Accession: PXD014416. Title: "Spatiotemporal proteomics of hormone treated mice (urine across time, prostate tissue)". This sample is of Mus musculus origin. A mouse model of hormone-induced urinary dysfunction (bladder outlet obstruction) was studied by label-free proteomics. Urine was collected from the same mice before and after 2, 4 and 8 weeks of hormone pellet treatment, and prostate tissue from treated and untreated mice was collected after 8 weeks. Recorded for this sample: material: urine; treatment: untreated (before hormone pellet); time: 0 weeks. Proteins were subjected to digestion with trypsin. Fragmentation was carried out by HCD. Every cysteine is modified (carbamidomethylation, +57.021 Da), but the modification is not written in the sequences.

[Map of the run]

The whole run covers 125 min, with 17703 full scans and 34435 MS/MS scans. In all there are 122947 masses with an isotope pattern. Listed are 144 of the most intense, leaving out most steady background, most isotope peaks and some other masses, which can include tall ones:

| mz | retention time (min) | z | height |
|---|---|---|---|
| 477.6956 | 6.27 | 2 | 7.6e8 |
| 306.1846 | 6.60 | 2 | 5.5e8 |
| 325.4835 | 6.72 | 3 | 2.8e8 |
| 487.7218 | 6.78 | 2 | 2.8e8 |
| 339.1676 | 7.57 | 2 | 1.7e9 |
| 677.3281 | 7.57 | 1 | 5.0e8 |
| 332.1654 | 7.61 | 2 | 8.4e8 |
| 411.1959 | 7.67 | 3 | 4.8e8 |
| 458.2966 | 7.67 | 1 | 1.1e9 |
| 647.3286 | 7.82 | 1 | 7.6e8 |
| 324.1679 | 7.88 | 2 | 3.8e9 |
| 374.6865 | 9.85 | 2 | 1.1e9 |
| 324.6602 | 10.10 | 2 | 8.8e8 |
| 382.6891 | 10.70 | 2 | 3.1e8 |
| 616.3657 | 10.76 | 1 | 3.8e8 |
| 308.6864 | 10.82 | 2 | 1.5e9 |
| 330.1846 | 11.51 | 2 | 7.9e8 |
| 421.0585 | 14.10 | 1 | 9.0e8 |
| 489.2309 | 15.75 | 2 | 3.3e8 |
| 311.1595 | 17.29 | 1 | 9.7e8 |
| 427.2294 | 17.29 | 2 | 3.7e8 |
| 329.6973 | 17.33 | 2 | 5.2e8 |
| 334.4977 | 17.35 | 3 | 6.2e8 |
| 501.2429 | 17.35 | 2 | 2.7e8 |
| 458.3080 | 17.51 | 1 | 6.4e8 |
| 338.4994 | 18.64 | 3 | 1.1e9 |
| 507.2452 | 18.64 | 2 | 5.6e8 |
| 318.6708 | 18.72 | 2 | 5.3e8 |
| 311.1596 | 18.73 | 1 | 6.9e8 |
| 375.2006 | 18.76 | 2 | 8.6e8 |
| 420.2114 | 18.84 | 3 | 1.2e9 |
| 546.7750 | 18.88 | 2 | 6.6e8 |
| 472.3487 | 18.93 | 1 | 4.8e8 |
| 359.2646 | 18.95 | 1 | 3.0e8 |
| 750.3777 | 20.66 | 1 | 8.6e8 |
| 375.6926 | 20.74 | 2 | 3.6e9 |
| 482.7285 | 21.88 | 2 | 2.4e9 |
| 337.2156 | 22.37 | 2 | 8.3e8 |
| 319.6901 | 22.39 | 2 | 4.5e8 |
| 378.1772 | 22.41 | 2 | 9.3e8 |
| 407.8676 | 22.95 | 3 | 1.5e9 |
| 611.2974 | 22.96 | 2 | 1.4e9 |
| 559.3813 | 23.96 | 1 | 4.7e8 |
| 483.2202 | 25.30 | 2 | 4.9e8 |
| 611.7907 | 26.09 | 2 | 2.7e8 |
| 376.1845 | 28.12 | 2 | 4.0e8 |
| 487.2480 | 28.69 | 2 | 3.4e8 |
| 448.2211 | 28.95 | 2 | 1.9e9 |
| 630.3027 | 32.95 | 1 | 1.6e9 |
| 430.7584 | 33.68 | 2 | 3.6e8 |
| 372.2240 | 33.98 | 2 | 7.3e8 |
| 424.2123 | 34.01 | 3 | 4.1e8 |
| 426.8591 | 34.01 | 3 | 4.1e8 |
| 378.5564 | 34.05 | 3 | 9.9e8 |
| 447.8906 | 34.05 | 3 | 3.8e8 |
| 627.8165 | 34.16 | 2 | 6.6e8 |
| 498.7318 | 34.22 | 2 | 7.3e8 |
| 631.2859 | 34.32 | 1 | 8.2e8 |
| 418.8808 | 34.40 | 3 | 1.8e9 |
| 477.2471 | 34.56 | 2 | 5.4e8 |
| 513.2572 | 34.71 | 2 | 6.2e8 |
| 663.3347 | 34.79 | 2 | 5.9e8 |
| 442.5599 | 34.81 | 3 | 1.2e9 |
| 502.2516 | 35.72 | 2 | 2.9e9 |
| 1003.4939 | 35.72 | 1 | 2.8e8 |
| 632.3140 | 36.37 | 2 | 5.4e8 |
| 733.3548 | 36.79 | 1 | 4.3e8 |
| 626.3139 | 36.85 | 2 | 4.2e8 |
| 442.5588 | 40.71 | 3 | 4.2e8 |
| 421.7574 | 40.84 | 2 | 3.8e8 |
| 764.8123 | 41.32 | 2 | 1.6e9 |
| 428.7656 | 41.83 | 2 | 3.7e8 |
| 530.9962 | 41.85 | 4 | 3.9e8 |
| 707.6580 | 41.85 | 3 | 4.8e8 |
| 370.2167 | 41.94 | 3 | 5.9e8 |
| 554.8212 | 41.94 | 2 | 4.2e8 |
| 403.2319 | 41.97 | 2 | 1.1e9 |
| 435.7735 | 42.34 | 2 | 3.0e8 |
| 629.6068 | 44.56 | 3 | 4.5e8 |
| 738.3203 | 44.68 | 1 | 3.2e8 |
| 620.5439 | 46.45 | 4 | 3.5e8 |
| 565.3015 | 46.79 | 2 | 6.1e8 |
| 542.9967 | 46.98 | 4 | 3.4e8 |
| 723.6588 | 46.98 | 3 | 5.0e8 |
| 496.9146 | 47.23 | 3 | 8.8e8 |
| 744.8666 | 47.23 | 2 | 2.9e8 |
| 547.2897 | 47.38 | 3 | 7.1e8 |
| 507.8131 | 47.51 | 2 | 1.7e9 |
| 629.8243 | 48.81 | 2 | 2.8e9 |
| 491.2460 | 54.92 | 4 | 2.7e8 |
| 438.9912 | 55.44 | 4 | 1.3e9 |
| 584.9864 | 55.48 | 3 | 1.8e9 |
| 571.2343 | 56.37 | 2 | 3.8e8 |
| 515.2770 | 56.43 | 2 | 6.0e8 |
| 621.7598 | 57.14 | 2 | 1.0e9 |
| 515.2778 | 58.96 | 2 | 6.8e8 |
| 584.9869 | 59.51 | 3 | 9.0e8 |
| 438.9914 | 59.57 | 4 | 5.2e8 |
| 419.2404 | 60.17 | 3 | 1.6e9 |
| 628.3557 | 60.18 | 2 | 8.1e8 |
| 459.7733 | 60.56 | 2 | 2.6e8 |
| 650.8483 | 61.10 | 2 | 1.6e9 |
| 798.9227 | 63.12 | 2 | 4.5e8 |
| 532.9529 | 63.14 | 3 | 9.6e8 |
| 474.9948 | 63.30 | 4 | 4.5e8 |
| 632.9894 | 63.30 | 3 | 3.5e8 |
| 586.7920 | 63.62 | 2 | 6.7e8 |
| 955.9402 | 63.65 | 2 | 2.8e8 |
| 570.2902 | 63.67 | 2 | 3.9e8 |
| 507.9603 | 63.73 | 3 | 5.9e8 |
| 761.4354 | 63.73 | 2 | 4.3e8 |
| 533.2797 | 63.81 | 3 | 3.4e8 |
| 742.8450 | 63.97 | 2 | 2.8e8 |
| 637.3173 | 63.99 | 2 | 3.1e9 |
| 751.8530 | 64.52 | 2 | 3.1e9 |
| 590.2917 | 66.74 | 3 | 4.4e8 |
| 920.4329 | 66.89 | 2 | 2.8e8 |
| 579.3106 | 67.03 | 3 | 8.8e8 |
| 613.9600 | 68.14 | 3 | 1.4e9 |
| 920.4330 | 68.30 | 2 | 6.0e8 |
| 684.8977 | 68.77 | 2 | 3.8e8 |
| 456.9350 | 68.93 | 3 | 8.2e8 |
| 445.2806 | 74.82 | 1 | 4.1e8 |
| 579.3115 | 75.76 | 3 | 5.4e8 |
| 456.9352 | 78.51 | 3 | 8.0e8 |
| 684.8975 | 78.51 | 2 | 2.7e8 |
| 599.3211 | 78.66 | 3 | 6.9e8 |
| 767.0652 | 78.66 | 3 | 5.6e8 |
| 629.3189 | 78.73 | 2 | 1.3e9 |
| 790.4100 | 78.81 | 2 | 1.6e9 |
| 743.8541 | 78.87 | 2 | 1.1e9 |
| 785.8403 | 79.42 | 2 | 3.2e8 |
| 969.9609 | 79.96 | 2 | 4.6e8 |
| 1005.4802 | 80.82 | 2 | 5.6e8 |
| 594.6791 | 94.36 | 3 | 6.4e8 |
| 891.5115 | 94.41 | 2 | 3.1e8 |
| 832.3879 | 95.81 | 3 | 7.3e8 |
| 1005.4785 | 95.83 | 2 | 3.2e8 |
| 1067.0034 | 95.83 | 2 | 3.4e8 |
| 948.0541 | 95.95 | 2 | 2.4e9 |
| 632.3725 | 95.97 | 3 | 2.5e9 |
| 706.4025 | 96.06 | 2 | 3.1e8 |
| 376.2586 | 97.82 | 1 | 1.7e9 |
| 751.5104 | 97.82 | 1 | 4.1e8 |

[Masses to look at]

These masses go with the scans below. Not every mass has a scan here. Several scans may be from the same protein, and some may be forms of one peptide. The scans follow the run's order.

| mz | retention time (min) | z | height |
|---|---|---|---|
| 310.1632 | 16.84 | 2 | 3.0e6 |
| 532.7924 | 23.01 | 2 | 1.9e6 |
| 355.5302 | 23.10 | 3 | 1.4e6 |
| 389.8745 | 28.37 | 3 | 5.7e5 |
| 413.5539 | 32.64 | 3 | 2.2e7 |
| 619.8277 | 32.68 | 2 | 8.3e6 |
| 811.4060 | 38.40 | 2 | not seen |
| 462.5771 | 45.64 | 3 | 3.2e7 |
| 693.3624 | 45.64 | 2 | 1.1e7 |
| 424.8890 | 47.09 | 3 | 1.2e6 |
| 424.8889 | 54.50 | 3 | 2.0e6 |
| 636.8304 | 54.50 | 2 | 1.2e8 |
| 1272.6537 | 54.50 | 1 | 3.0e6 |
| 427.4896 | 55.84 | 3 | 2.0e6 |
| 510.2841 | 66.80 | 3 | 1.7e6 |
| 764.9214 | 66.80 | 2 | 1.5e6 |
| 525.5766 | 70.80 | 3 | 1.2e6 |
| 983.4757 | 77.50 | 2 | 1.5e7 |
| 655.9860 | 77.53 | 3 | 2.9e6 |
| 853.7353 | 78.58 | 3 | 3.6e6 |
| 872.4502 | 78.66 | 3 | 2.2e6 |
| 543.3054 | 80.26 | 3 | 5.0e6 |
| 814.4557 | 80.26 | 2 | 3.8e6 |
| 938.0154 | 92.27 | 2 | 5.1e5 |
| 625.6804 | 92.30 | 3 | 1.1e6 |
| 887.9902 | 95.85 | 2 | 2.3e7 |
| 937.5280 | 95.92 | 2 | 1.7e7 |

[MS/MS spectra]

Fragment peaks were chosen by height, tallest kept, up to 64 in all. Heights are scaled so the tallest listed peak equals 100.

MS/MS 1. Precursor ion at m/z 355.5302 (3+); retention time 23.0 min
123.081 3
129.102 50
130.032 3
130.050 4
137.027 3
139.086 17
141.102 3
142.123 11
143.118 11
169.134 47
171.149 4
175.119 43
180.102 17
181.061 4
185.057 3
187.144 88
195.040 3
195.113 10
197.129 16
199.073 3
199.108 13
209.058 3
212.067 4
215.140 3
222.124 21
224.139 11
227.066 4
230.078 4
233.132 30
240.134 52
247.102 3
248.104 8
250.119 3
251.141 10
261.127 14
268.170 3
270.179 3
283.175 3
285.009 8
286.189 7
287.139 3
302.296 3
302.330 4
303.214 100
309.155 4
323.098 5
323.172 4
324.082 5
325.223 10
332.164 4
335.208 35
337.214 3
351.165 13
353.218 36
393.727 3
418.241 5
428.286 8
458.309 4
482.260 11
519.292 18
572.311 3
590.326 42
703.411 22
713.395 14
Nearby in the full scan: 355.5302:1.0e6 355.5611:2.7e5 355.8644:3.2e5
Peptide call: TIM[+15.9949]LATDKR
Confidence: 99%
Not ruled out: none in contention
Source protein: Major urinary protein 20 (Mup20, Q5FW60)
Fragment ions: 303.214 -> y2, 187.144 -> a2, 175.119 -> y1, 590.326 -> y5, 233.132 -> int IM[+15.9949]-CO, 703.411 -> y6, 519.292 -> y4, 197.129 -> b2-H2O, 261.127 -> int IM[+15.9949], 251.141 -> y4-H2O^2+, 286.189 -> y2-NH3, 418.241 -> y3, 332.164 -> int M[+15.9949]LA, 572.311 -> y5-H2O, 215.140 -> b2

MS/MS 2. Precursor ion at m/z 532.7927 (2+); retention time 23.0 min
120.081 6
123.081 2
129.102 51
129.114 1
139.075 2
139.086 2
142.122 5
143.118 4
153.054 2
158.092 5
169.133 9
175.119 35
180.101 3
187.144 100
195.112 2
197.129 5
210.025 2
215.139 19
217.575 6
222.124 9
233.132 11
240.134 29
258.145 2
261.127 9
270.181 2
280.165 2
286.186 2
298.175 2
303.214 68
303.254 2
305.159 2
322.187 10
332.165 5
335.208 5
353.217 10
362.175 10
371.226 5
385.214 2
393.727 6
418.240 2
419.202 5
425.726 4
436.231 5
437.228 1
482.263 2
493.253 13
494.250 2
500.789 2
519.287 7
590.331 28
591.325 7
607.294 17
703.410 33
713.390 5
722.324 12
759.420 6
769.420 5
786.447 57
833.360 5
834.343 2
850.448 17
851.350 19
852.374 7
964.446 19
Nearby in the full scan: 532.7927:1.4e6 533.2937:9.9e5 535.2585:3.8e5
The same neutral mass as scan 1, at another charge and at about the same time. The peaks in common include scan 1's b2, y1, y2, y3, y4, y5 and y6.
Peptide call: TIM[+15.9949]LATDKR
Confidence: 99%
Not ruled out: none in contention
Source protein: Major urinary protein 20 (Mup20, Q5FW60)
Fragment ions: 187.144 -> a2, 303.214 -> y2, 786.447 -> y7-CH4SO, 175.119 -> y1, 703.410 -> y6, 590.331 -> y5, 215.139 -> b2, 850.448 -> y7, 233.132 -> int IM[+15.9949]-CO, 362.175 -> b3, 261.127 -> int IM[+15.9949], 519.287 -> y4, 393.727 -> y7-CH4SO^2+, 158.092 -> y1-NH3, 332.165 -> int M[+15.9949]LA, 197.129 -> b2-H2O, 425.726 -> y7^2+, 418.240 -> y3, 286.186 -> y2-NH3, 298.175 -> b3-CH4SO, 129.114 -> immonium R

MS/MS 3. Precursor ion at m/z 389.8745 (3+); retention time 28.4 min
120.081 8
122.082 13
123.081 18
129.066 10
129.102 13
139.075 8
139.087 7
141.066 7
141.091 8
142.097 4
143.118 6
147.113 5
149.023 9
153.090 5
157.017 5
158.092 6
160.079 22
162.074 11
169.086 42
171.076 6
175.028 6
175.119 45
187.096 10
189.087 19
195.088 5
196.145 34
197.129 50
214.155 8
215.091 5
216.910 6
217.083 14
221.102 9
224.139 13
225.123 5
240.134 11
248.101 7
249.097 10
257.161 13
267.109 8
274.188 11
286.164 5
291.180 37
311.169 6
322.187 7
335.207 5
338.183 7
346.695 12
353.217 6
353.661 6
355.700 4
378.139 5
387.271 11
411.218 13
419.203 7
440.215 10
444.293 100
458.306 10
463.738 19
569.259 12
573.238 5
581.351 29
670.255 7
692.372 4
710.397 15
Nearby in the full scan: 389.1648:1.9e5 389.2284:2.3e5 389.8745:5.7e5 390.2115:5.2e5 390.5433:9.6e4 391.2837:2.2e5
Peptide call: QLSEEHGIVR
Confidence: 99%
Not ruled out: none in contention
Source protein: Major urinary protein 20 (Mup20, Q5FW60)
Fragment ions: 444.293 -> y4, 175.119 -> y1, 291.180 -> y5^2+, 581.351 -> y5, 189.087 -> int SE-CO, 463.738 -> y8^2+, 710.397 -> y6, 217.083 -> int SE, 257.161 -> y2-NH3, 224.139 -> b2-H2O, 411.218 -> y7-H2O^2+, 346.695 -> y6-H2O^2+, 569.259 -> b5-H2O, 387.271 -> y3, 274.188 -> y2, 440.215 -> b4-H2O, 249.097 -> int EH-H2O, 214.155 -> a2, 267.109 -> int EH, 311.169 -> b3-H2O, 158.092 -> y1-NH3, 353.661 -> b6-H2O^2+, 195.088 -> int HG, 225.123 -> b2-NH3, 355.700 -> y6^2+

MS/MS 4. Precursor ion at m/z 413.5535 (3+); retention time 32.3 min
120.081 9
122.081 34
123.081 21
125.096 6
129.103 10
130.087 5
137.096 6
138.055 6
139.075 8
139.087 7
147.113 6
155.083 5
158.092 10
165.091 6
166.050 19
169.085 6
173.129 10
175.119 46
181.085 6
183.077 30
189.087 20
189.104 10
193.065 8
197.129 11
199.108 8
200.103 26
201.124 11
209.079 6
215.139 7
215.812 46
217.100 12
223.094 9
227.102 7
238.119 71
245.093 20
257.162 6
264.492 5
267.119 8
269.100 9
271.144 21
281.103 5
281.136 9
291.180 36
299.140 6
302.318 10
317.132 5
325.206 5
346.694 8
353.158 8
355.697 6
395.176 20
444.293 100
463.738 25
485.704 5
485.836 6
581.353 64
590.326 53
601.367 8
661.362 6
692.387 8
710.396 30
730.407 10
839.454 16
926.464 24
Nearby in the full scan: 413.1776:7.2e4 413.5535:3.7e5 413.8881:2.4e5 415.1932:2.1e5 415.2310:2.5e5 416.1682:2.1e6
Against scan 3, the neutral mass is about 71.04 Da heavier. The peaks in common include that scan's y1, y4, y5, y5^2+, y6, y6^2+ and y8^2+.
Peptide call: AQLSEEHGIVR
Confidence: 99%
Not ruled out: none in contention
Source protein: Major urinary protein 20 (Mup20, Q5FW60)
Fragment ions: 444.293 -> y4, 581.353 -> y5, 175.119 -> y1, 291.180 -> y5^2+, 710.396 -> y6, 183.077 -> b2-NH3, 200.103 -> b2, 463.738 -> y8^2+, 926.464 -> y8, 158.092 -> y1-NH3, 692.387 -> y6-H2O, 346.694 -> y6-H2O^2+, 355.697 -> y6^2+, 257.162 -> y2-NH3

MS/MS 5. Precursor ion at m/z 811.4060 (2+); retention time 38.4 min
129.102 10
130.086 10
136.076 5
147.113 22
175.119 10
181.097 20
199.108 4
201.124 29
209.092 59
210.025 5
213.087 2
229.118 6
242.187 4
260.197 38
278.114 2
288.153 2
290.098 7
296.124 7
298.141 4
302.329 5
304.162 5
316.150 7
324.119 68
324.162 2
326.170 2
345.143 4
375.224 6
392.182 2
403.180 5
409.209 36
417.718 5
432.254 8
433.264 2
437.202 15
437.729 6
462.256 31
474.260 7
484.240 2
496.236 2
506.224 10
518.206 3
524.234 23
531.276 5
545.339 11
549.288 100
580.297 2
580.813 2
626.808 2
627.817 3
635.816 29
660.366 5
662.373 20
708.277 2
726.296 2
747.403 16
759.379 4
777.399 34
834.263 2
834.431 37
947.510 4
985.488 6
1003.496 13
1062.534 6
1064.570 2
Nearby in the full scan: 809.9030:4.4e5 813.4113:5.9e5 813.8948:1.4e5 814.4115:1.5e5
Peptide call: ELYGREPDLSSDIK
Confidence: 99%
Not ruled out: none in contention
Source protein: Major urinary protein 20 (Mup20, Q5FW60)
Fragment ions: 549.288 -> y5, 260.197 -> y2, 777.399 -> y7, 462.256 -> y4, 147.113 -> y1, 662.373 -> y6, 1003.496 -> y9, 129.102 -> y1-H2O, 130.086 -> y1-NH3, 290.098 -> int SSD, 316.150 -> int DLS, 437.729 -> y8^2+, 375.224 -> y3, 985.488 -> y9-H2O, 531.276 -> y5-H2O, 403.180 -> int DLSS, 136.076 -> immonium Y, 242.187 -> y2-H2O, 298.141 -> int DLS-H2O, 580.297 -> y10^2+, 326.170 -> int PDL, 288.153 -> int LSS

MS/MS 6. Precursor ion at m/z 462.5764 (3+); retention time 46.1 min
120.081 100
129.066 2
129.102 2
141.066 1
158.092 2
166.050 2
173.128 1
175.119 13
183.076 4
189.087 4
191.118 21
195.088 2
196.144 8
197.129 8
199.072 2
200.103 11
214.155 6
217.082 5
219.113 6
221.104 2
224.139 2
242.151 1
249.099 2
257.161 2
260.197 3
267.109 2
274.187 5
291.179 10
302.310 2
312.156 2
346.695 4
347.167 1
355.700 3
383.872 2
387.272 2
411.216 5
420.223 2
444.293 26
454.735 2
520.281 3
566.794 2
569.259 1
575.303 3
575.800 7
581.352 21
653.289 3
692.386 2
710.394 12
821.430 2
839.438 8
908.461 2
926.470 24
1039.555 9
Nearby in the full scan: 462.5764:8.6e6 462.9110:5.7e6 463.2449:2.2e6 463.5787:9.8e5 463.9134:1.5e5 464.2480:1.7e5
Compared with scan 4, the neutral mass is about 147.07 Da heavier. Shared peaks include that scan's y1, y4, y5, y5^2+, y6, y6^2+ and y8.
Peptide call: FAQLSEEHGIVR
Confidence: 99%
Not ruled out: none in contention
Source protein: Major urinary protein 20 (Mup20, Q5FW60)
Fragment ions: 120.081 -> immonium F, 444.293 -> y4, 926.470 -> y8, 581.352 -> y5, 191.118 -> a2, 175.119 -> y1, 710.394 -> y6, 200.103 -> int AQ, 291.179 -> y5^2+, 1039.555 -> y9, 839.438 -> y7, 575.800 -> y10-NH3^2+, 214.155 -> int QL-CO, 219.113 -> b2, 217.082 -> int SE, 274.187 -> y2, 411.216 -> y7-H2O^2+, 346.695 -> y6-H2O^2+, 189.087 -> int SE-CO, 520.281 -> y9^2+, 575.303 -> y10-H2O^2+, 355.700 -> y6^2+, 387.272 -> y3, 692.386 -> y6-H2O, 195.088 -> int HG, 420.223 -> y7^2+, 249.099 -> int EH-H2O, 267.109 -> int EH, 908.461 -> y8-H2O, 821.430 -> y7-H2O, 257.161 -> y2-NH3, 454.735 -> y8-H2O^2+, 199.072 -> int SE-H2O, 158.092 -> y1-NH3, 242.151 -> int QL

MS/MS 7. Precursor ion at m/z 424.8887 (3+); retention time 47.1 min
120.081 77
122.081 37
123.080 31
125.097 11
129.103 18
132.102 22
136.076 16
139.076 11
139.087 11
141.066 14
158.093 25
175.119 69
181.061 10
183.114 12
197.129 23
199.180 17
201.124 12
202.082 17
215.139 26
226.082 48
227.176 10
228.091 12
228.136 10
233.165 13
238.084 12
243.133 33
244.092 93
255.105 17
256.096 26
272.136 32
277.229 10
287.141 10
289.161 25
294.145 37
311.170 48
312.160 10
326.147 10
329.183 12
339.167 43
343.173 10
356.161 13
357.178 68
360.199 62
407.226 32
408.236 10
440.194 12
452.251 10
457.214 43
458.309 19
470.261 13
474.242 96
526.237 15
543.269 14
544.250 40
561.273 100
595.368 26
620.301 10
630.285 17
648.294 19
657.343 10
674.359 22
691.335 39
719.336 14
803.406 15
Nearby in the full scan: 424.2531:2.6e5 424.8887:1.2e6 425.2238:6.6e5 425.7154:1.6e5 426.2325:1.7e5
Peptide call: ENIIDLTNANR
Confidence: 99%
Not ruled out: none in contention
Source protein: Major urinary protein 20 (Mup20, Q5FW60)
Fragment ions: 474.242 -> y4, 244.092 -> b2, 175.119 -> y1, 357.178 -> b3, 360.199 -> y3, 226.082 -> b2-H2O, 457.214 -> y4-NH3, 339.167 -> b3-H2O, 272.136 -> y2-NH3, 289.161 -> y2, 158.093 -> y1-NH3, 803.406 -> y7, 470.261 -> b4, 329.183 -> a3, 452.251 -> b4-H2O, 343.173 -> y3-NH3

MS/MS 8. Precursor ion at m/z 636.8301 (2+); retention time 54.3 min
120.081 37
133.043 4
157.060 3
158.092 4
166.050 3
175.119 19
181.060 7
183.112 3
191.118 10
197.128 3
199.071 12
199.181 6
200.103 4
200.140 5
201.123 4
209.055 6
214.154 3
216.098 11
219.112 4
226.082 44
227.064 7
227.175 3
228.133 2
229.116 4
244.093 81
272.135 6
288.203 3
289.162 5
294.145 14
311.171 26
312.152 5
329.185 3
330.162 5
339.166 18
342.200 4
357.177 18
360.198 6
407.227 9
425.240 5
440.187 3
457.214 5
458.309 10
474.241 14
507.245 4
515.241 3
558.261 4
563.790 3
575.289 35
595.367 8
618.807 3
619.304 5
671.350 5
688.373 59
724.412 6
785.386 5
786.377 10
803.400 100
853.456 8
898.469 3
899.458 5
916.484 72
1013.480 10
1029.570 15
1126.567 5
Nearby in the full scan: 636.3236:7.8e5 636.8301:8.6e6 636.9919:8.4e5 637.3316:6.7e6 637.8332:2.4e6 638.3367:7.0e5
The same neutral mass as scan 7, at another charge, but 7 min later. Recurring here: that scan's b2, b3, y1, y2, y3, y4 and y7.
Peptide call: ENIIDLTNANR
Confidence: 99%
Not ruled out: none in contention
Source protein: Major urinary protein 20 (Mup20, Q5FW60)
Fragment ions: 803.400 -> y7, 244.093 -> b2, 916.484 -> y8, 688.373 -> y6, 226.082 -> b2-H2O, 575.289 -> y5, 175.119 -> y1, 357.177 -> b3, 339.166 -> b3-H2O, 1029.570 -> y9, 474.241 -> y4, 216.098 -> a2, 786.377 -> y7-NH3, 227.064 -> b2-NH3, 272.135 -> y2-NH3, 199.181 -> int II-CO, 360.198 -> y3, 785.386 -> y7-H2O, 289.162 -> y2, 671.350 -> y6-NH3, 457.214 -> y4-NH3, 899.458 -> y8-NH3, 200.140 -> int NI-CO, 342.200 -> int IID, 558.261 -> y5-NH3, 201.123 -> int ID-CO, 229.116 -> int ID, 158.092 -> y1-NH3, 329.185 -> a3, 898.469 -> y8-H2O, 563.790 -> y10-NH3^2+, 227.175 -> int II, 228.133 -> int NI

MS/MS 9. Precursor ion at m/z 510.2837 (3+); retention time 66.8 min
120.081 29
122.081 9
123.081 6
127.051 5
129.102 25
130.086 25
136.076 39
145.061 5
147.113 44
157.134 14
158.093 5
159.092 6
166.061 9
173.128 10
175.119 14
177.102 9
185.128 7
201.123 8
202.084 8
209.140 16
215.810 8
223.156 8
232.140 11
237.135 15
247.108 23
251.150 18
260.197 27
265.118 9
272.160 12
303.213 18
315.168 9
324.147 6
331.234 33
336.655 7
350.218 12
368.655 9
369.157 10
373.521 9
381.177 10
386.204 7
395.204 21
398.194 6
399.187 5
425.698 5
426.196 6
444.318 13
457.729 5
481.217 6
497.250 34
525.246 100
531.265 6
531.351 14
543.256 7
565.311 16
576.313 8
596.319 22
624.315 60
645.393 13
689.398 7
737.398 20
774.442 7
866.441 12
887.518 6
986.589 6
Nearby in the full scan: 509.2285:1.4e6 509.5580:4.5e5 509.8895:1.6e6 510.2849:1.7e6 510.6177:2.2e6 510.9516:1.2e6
Peptide call: EYIHVLENSLALK
Confidence: 99%
Not ruled out: none in contention
Source protein: Major urinary protein 20 (Mup20, Q5FW60)
Fragment ions: 525.246 -> b4-H2O, 624.315 -> b5-H2O, 147.113 -> y1, 136.076 -> immonium Y, 331.234 -> y3, 260.197 -> y2, 130.086 -> y1-NH3, 129.102 -> y1-H2O, 737.398 -> b6-H2O, 251.150 -> int IH, 209.140 -> int HV-CO, 237.135 -> int HV, 531.351 -> y5, 157.134 -> int LA-CO, 444.318 -> y4, 645.393 -> y6, 272.160 -> int SLA, 350.218 -> int IHV, 866.441 -> b7-H2O, 173.128 -> int SL-CO, 265.118 -> a2, 315.168 -> int NSL, 202.084 -> int NS, 201.123 -> int SL, 223.156 -> int IH-CO, 386.204 -> int NSLA, 185.128 -> int LA, 543.256 -> b4, 774.442 -> y7, 887.518 -> y8, 986.589 -> y9

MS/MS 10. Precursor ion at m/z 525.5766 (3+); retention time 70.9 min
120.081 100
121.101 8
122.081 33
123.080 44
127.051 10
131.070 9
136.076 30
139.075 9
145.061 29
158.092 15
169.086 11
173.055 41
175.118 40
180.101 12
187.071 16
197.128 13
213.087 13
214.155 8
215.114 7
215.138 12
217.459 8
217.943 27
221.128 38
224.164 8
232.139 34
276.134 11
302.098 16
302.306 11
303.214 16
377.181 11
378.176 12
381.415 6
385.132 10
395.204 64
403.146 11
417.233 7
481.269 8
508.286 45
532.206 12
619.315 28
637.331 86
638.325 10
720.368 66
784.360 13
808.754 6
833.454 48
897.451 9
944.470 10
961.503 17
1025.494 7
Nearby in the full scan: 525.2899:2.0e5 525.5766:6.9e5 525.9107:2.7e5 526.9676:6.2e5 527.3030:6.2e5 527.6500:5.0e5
Peptide call: DGETFQLM[+15.9949]ELYGR
Confidence: 99%
Not ruled out: none in contention
Source protein: Major urinary protein 20 (Mup20, Q5FW60)
Fragment ions: 120.081 -> immonium F, 637.331 -> y5, 720.368 -> y6-CH4SO, 395.204 -> y3, 833.454 -> y7-CH4SO, 508.286 -> y4, 173.055 -> b2, 175.118 -> y1, 232.139 -> y2, 136.076 -> immonium Y, 145.061 -> a2, 619.315 -> y5-H2O, 961.503 -> y8-CH4SO, 302.098 -> b3, 187.071 -> int GE, 158.092 -> y1-NH3, 784.360 -> y6, 378.176 -> y3-NH3, 532.206 -> b5-H2O, 403.146 -> b4, 377.181 -> int TFQ, 276.134 -> int FQ, 385.132 -> b4-H2O, 897.451 -> y7, 215.114 -> y2-NH3, 1025.494 -> y8

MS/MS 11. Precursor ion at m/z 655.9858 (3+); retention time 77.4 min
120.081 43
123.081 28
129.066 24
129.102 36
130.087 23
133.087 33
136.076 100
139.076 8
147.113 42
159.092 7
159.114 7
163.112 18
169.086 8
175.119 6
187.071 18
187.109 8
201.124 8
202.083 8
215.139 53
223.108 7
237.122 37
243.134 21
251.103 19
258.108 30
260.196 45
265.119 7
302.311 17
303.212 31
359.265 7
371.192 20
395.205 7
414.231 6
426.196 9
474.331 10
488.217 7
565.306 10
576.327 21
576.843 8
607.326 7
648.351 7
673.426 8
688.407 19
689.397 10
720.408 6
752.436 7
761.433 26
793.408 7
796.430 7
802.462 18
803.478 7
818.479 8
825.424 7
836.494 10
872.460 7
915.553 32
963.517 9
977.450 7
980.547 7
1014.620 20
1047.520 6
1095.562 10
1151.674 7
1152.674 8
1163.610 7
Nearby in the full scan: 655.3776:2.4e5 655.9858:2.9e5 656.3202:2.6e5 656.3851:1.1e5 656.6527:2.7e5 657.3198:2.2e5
Peptide call: AGEYSVTYDGSNTFTILK
Confidence: 90%
Not ruled out: none in contention
Source protein: Major urinary protein 20 (Mup20, Q5FW60)
Fragment ions: 136.076 -> immonium Y, 260.196 -> y2, 120.081 -> immonium F, 147.113 -> y1, 129.102 -> y1-H2O, 258.108 -> b3, 129.066 -> b2, 130.087 -> y1-NH3, 836.494 -> y7, 474.331 -> y4, 1095.562 -> y10, 963.517 -> y9-NH3, 818.479 -> y7-H2O, 980.547 -> y9

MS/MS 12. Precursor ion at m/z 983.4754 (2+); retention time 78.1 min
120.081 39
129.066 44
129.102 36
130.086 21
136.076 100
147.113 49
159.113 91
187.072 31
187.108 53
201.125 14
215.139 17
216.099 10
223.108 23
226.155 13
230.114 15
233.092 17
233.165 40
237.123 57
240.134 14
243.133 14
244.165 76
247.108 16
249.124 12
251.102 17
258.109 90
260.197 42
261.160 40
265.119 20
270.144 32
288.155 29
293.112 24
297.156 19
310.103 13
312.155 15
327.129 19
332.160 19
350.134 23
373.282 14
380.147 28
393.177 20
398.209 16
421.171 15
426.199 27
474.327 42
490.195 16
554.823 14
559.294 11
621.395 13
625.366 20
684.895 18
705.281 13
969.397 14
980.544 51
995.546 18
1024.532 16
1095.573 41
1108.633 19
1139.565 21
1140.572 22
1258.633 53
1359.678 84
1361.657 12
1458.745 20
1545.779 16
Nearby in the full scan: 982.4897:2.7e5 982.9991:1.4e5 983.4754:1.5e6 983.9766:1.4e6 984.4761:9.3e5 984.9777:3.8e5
The same neutral mass as scan 11, in a different charge state. Shared peaks include that scan's b2, b3, y1, y2, y4, y9 and y10.
Peptide call: AGEYSVTYDGSNTFTILK
Confidence: 99%
Not ruled out: none in contention
Source protein: Major urinary protein 20 (Mup20, Q5FW60)
Fragment ions: 136.076 -> immonium Y, 159.113 -> int SV-CO, 258.109 -> b3, 1359.678 -> y12, 237.123 -> int TY-CO, 187.108 -> int SV, 1258.633 -> y11, 980.544 -> y9, 147.113 -> y1, 129.066 -> b2, 474.327 -> y4, 260.197 -> y2, 1095.573 -> y10, 120.081 -> immonium F, 129.102 -> y1-H2O, 270.144 -> int SVT-H2O, 187.072 -> int GE, 288.155 -> int SVT, 380.147 -> int EYS, 293.112 -> int EY, 350.134 -> int GEY, 223.108 -> int YS-CO, 130.086 -> y1-NH3, 1458.745 -> y13, 265.119 -> int TY, 393.177 -> a4, 233.092 -> int YS-H2O, 251.102 -> int YS, 215.139 -> int TI, 490.195 -> b5-H2O, 247.108 -> int TY-H2O, 1545.779 -> y14, 421.171 -> b4, 230.114 -> a3, 373.282 -> y3, 201.125 -> int VT, 621.395 -> y5, 249.124 -> int TF, 216.099 -> int NT

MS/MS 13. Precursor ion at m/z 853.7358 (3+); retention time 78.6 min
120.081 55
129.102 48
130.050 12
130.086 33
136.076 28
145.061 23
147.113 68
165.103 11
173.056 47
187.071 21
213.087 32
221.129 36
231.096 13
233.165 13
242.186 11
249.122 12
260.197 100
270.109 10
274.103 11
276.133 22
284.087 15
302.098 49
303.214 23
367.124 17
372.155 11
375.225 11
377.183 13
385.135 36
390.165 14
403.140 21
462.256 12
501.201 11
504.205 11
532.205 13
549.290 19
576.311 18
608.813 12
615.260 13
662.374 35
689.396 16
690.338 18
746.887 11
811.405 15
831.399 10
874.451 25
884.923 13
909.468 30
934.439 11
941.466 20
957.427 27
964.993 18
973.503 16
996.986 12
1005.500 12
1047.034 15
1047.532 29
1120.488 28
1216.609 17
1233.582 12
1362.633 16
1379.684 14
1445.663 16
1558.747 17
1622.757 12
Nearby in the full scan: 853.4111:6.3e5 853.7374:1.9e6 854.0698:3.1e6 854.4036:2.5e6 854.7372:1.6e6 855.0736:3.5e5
Compared with scan 10, this peptide measures about 984.48 Da heavier. The peaks in common include scan 10's b2, b3 and b4. Moved by the same mass: that scan's y2 to 1216.609 (y11 here), y3 to 1379.684 (y12 here).
Peptide call: DGETFQLM[+15.9949]ELYGREPDLSSDIK
Confidence: 99%
Not ruled out: none in contention
Source protein: Major urinary protein 20 (Mup20, Q5FW60)
Fragment ions: 260.197 -> y2, 147.113 -> y1, 120.081 -> immonium F, 302.098 -> b3, 129.102 -> y1-H2O, 173.056 -> b2, 221.129 -> int TF-CO, 385.135 -> b4-H2O, 662.374 -> y6, 130.086 -> y1-NH3, 213.087 -> int PD, 909.468 -> y16-CH4SO^2+, 136.076 -> immonium Y, 874.451 -> y8, 145.061 -> a2, 276.133 -> int FQ, 187.071 -> int GE, 403.140 -> b4, 941.466 -> y16^2+, 549.290 -> y5, 690.338 -> y12^2+, 1216.609 -> y11, 973.503 -> y17-CH4SO^2+, 284.087 -> b3-H2O, 811.405 -> y14^2+, 1379.684 -> y12, 532.205 -> b5-H2O, 615.260 -> int PDLSSD, 377.183 -> int TFQ, 884.923 -> y15^2+, 231.096 -> int ET, 996.986 -> y17-NH3^2+, 249.122 -> int TF, 608.813 -> y11^2+, 462.256 -> y4, 1005.500 -> y17^2+, 375.225 -> y3, 274.103 -> a3, 242.186 -> y2-H2O, 746.887 -> y13^2+

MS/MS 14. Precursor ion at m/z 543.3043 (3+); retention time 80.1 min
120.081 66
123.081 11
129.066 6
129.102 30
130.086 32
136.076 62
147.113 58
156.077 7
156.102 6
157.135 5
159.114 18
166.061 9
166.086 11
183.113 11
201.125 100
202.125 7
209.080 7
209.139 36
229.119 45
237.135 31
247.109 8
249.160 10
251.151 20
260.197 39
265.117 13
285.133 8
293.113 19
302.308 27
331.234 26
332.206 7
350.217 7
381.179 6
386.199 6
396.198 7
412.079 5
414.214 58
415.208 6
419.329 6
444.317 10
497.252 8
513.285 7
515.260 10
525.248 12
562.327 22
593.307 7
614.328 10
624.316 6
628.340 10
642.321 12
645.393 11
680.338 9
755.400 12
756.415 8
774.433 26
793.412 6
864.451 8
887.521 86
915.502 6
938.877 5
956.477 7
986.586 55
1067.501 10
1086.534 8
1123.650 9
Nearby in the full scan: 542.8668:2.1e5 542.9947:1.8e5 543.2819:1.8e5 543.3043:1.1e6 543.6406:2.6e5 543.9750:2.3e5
Compared with scan 9, this peptide measures about 99.06 Da heavier. Shared peaks include scan 9's y1, y2, y3, y4, y6, y7, y8 and y9. Moved by the same mass: scan 9's b4 to 642.321 (b5 here).
Peptide call: VEYIHVLENSLALK
Confidence: 99%
Not ruled out: none in contention
Source protein: Major urinary protein 20 (Mup20, Q5FW60)
Fragment ions: 201.125 -> a2, 887.521 -> y8, 136.076 -> immonium Y, 147.113 -> y1, 414.214 -> int YIH, 986.586 -> y9, 229.119 -> b2, 260.197 -> y2, 209.139 -> int HV-CO, 130.086 -> y1-NH3, 237.135 -> int HV, 129.102 -> y1-H2O, 774.433 -> y7, 331.234 -> y3, 562.327 -> y10^2+, 251.151 -> int IH, 293.113 -> int EY, 265.117 -> int EY-CO, 642.321 -> b5, 645.393 -> y6, 444.317 -> y4, 614.328 -> a5, 1123.650 -> y10, 350.217 -> int IHV, 513.285 -> int YIHV, 624.316 -> b5-H2O

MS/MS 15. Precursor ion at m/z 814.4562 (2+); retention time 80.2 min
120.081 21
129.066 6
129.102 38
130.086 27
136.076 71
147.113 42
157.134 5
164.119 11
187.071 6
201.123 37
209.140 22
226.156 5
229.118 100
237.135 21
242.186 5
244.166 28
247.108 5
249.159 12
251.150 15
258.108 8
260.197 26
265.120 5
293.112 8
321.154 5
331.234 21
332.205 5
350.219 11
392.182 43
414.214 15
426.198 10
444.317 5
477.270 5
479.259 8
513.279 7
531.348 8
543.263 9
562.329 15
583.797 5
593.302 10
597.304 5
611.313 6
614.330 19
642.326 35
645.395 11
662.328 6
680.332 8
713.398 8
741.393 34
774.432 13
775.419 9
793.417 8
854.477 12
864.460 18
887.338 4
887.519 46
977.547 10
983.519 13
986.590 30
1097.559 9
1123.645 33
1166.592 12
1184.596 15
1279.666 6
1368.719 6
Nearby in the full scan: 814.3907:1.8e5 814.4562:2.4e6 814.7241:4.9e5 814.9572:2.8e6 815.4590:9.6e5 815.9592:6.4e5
The same neutral mass as scan 14, at another charge and at about the same time. The peaks in common include scan 14's y3, y4, y6, y7, y8, y9, y10 and y10^2+.
Peptide call: VEYIHVLENSLALK
Confidence: 99%
Not ruled out: none in contention
Source protein: Major urinary protein 20 (Mup20, Q5FW60)
Fragment ions: 229.118 -> b2, 136.076 -> immonium Y, 887.519 -> y8, 392.182 -> b3, 147.113 -> y1, 129.102 -> y1-H2O, 201.123 -> a2, 642.326 -> b5, 741.393 -> b6, 1123.645 -> y10, 986.590 -> y9, 130.086 -> y1-NH3, 260.197 -> y2, 209.140 -> int HV-CO, 237.135 -> int HV, 331.234 -> y3, 614.330 -> a5, 562.329 -> y10^2+, 1184.596 -> b10, 251.150 -> int IH, 414.214 -> int YIH, 983.519 -> b8, 774.432 -> y7, 1166.592 -> b10-H2O, 854.477 -> b7, 350.219 -> int IHV, 645.395 -> y6, 1097.559 -> b9, 293.112 -> int EY, 479.259 -> int HVLE, 531.348 -> y5, 713.398 -> a6, 513.279 -> int YIHV, 1368.719 -> b12, 1279.666 -> b11-H2O, 583.797 -> b10-H2O^2+, 265.120 -> int EY-CO, 242.186 -> y2-H2O, 444.317 -> y4

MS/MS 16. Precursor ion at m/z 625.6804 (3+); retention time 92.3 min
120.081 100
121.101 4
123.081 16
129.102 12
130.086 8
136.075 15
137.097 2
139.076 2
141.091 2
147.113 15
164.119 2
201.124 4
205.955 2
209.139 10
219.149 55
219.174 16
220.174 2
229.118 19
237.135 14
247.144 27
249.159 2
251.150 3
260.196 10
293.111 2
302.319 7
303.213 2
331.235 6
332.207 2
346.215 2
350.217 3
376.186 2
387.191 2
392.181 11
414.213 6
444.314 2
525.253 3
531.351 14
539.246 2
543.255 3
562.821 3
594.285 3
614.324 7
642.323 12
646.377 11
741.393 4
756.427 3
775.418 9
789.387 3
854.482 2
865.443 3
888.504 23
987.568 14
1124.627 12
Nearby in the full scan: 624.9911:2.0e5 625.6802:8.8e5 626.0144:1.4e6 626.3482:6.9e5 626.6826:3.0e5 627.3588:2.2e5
Compared with scan 15, the neutral mass is about 247.12 Da heavier. The peaks in common include that scan's y1, y2, y3, y4 and y5.
Peptide call: VFVEYIHVLEN[+0.9840]SLALK
Confidence: 99%
Not ruled out: none in contention
Source protein: Major urinary protein 20 (Mup20, Q5FW60)
Fragment ions: 120.081 -> immonium F, 219.149 -> a2, 247.144 -> b2, 888.504 -> y8, 229.118 -> int VE, 136.075 -> immonium Y, 147.113 -> y1, 987.568 -> y9, 237.135 -> int HV, 531.351 -> y5, 1124.627 -> y10, 129.102 -> y1-H2O, 646.377 -> y6, 392.181 -> int VEY, 260.196 -> y2, 209.139 -> int HV-CO, 775.418 -> y7, 130.086 -> y1-NH3, 414.213 -> int YIH, 331.235 -> y3, 201.124 -> int SL, 251.150 -> int IH, 562.821 -> y10^2+, 350.217 -> int IHV, 543.255 -> int EYIH, 376.186 -> int FVE, 293.111 -> int EY, 444.314 -> y4, 539.246 -> int FVEY, 346.215 -> b3

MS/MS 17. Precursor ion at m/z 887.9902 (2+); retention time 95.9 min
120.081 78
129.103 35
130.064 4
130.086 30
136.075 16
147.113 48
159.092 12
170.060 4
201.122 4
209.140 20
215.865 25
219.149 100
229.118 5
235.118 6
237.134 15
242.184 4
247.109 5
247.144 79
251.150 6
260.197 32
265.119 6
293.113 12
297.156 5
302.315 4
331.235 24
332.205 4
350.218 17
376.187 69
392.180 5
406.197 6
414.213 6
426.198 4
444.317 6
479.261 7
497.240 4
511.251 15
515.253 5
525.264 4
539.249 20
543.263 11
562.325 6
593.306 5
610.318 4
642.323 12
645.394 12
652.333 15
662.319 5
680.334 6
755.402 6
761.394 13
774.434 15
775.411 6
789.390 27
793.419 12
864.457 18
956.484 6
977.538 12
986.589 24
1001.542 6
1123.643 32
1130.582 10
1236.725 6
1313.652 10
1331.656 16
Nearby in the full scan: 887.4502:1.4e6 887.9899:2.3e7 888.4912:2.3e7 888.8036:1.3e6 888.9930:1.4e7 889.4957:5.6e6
Compared with scan 15, this peptide measures about 147.07 Da heavier. Shared peaks include that scan's y2, y3, y4, y6, y7, y9, y10 and y10^2+. Moved by the same mass: that scan's b2 to 376.187 (b3 here), b3 to 539.249 (b4 here), b5 to 789.390 (b6 here), b7 to 1001.542 (b8 here), b8 to 1130.582 (b9 here).
Peptide call: FVEYIHVLENSLALK
Confidence: 99%
Not ruled out: none in contention
Source protein: Major urinary protein 20 (Mup20, Q5FW60)
Fragment ions: 219.149 -> a2, 247.144 -> b2, 120.081 -> immonium F, 376.187 -> b3, 147.113 -> y1, 129.103 -> y1-H2O, 1123.643 -> y10, 260.197 -> y2, 130.086 -> y1-NH3, 789.390 -> b6, 986.589 -> y9, 331.235 -> y3, 539.249 -> b4, 209.140 -> int HV-CO, 350.218 -> int IHV, 136.075 -> immonium Y, 1331.656 -> b11, 237.134 -> int HV, 511.251 -> a4, 774.434 -> y7, 652.333 -> b5, 761.394 -> a6, 293.113 -> int EY, 645.394 -> y6, 1313.652 -> b11-H2O, 1130.582 -> b9, 479.261 -> int HVLE, 1001.542 -> b8, 414.213 -> int YIH, 406.197 -> int EYI, 1236.725 -> y11, 562.325 -> y10^2+, 444.317 -> y4, 265.119 -> int EY-CO, 251.150 -> int IH, 229.118 -> int VE, 392.180 -> int VEY, 201.122 -> int SL, 242.184 -> y2-H2O

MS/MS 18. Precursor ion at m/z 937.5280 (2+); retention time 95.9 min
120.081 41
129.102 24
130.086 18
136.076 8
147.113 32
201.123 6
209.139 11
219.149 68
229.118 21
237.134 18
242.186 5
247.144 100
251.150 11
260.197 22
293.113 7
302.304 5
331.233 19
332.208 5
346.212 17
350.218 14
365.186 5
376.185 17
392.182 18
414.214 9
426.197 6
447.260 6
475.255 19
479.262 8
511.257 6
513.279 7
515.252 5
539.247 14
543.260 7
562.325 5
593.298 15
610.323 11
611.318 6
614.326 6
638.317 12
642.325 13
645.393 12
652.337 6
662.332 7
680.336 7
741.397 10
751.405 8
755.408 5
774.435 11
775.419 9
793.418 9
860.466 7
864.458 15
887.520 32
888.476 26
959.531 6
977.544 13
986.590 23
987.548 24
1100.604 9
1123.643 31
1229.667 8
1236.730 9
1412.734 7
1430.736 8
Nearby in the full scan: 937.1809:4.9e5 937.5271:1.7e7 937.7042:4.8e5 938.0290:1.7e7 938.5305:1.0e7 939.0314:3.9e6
Compared with scan 16, this peptide measures about 0.98 Da lighter. The peaks in common include scan 16's b2, b3, y1, y2 and y3. Moved by the same mass: scan 16's y6 to 645.393, y7 to 774.435, y8 to 887.520, y9 to 986.590, y10 to 1123.643.
Peptide call: VFVEYIHVLENSLALK
Confidence: 99%
Not ruled out: none in contention
Source protein: Major urinary protein 20 (Mup20, Q5FW60)
Fragment ions: 247.144 -> b2, 219.149 -> a2, 120.081 -> immonium F, 147.113 -> y1, 887.520 -> y8, 1123.643 -> y10, 129.102 -> y1-H2O, 986.590 -> y9, 260.197 -> y2, 229.118 -> int VE, 331.233 -> y3, 475.255 -> b4, 130.086 -> y1-NH3, 237.134 -> int HV, 392.182 -> int VEY, 346.212 -> b3, 376.185 -> int FVE, 350.218 -> int IHV, 539.247 -> int FVEY, 638.317 -> b5, 645.393 -> y6, 209.139 -> int HV-CO, 774.435 -> y7, 610.323 -> a5, 251.150 -> int IH, 1236.730 -> y11, 414.214 -> int YIH, 1100.604 -> b9, 136.076 -> immonium Y, 1229.667 -> b10, 751.405 -> b6, 479.262 -> int HVLE, 1430.736 -> b12, 1412.734 -> b12-H2O, 513.279 -> int YIHV, 293.113 -> int EY, 543.260 -> int EYIH, 447.260 -> a4, 201.123 -> int SL, 562.325 -> y10^2+, 242.186 -> y2-H2O

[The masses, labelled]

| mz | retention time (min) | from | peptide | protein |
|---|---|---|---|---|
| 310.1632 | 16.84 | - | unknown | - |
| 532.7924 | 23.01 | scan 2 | TIM[+15.9949]LATDKR | Mup20 |
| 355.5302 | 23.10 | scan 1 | TIM[+15.9949]LATDKR | Mup20 |
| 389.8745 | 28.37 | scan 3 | QLSEEHGIVR | Mup20 |
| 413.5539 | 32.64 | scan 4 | AQLSEEHGIVR | Mup20 |
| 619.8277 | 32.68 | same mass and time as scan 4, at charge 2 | AQLSEEHGIVR | Mup20 |
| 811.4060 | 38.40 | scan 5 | ELYGREPDLSSDIK | Mup20 |
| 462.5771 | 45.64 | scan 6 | FAQLSEEHGIVR | Mup20 |
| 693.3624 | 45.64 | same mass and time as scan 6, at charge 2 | FAQLSEEHGIVR | Mup20 |
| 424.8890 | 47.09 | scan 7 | ENIIDLTNANR | Mup20 |
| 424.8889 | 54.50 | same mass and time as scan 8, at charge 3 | ENIIDLTNANR | Mup20 |
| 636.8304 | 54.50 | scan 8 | ENIIDLTNANR | Mup20 |
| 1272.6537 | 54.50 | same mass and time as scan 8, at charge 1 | ENIIDLTNANR | Mup20 |
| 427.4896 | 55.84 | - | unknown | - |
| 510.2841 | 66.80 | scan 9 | EYIHVLENSLALK | Mup20 |
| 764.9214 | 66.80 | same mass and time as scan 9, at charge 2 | EYIHVLENSLALK | Mup20 |
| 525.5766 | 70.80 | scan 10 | DGETFQLM[+15.9949]ELYGR | Mup20 |
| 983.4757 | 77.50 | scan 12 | AGEYSVTYDGSNTFTILK | Mup20 |
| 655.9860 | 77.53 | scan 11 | AGEYSVTYDGSNTFTILK | Mup20 |
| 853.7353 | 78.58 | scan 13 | DGETFQLM[+15.9949]ELYGREPDLSSDIK | Mup20 |
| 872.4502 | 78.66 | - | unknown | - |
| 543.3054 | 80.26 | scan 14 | VEYIHVLENSLALK | Mup20 |
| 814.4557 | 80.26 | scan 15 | VEYIHVLENSLALK | Mup20 |
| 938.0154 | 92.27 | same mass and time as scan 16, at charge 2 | VFVEYIHVLEN[+0.9840]SLALK | Mup20 |
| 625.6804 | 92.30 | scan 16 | VFVEYIHVLEN[+0.9840]SLALK | Mup20 |
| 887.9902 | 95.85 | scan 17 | FVEYIHVLENSLALK | Mup20 |
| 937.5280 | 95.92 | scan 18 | VFVEYIHVLENSLALK | Mup20 |

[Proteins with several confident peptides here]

- Scans 1, 2, 3, 4, 5, 6, 7, 8, 9, 10, 11, 12, 13, 14, 15, 16, 17 and 18: 13 peptides of Major urinary protein 20 (Mup20, Q5FW60). These scans cover residues 40-48, 59-74, 96-113, 129-150 and 153-175 of its 181 residues.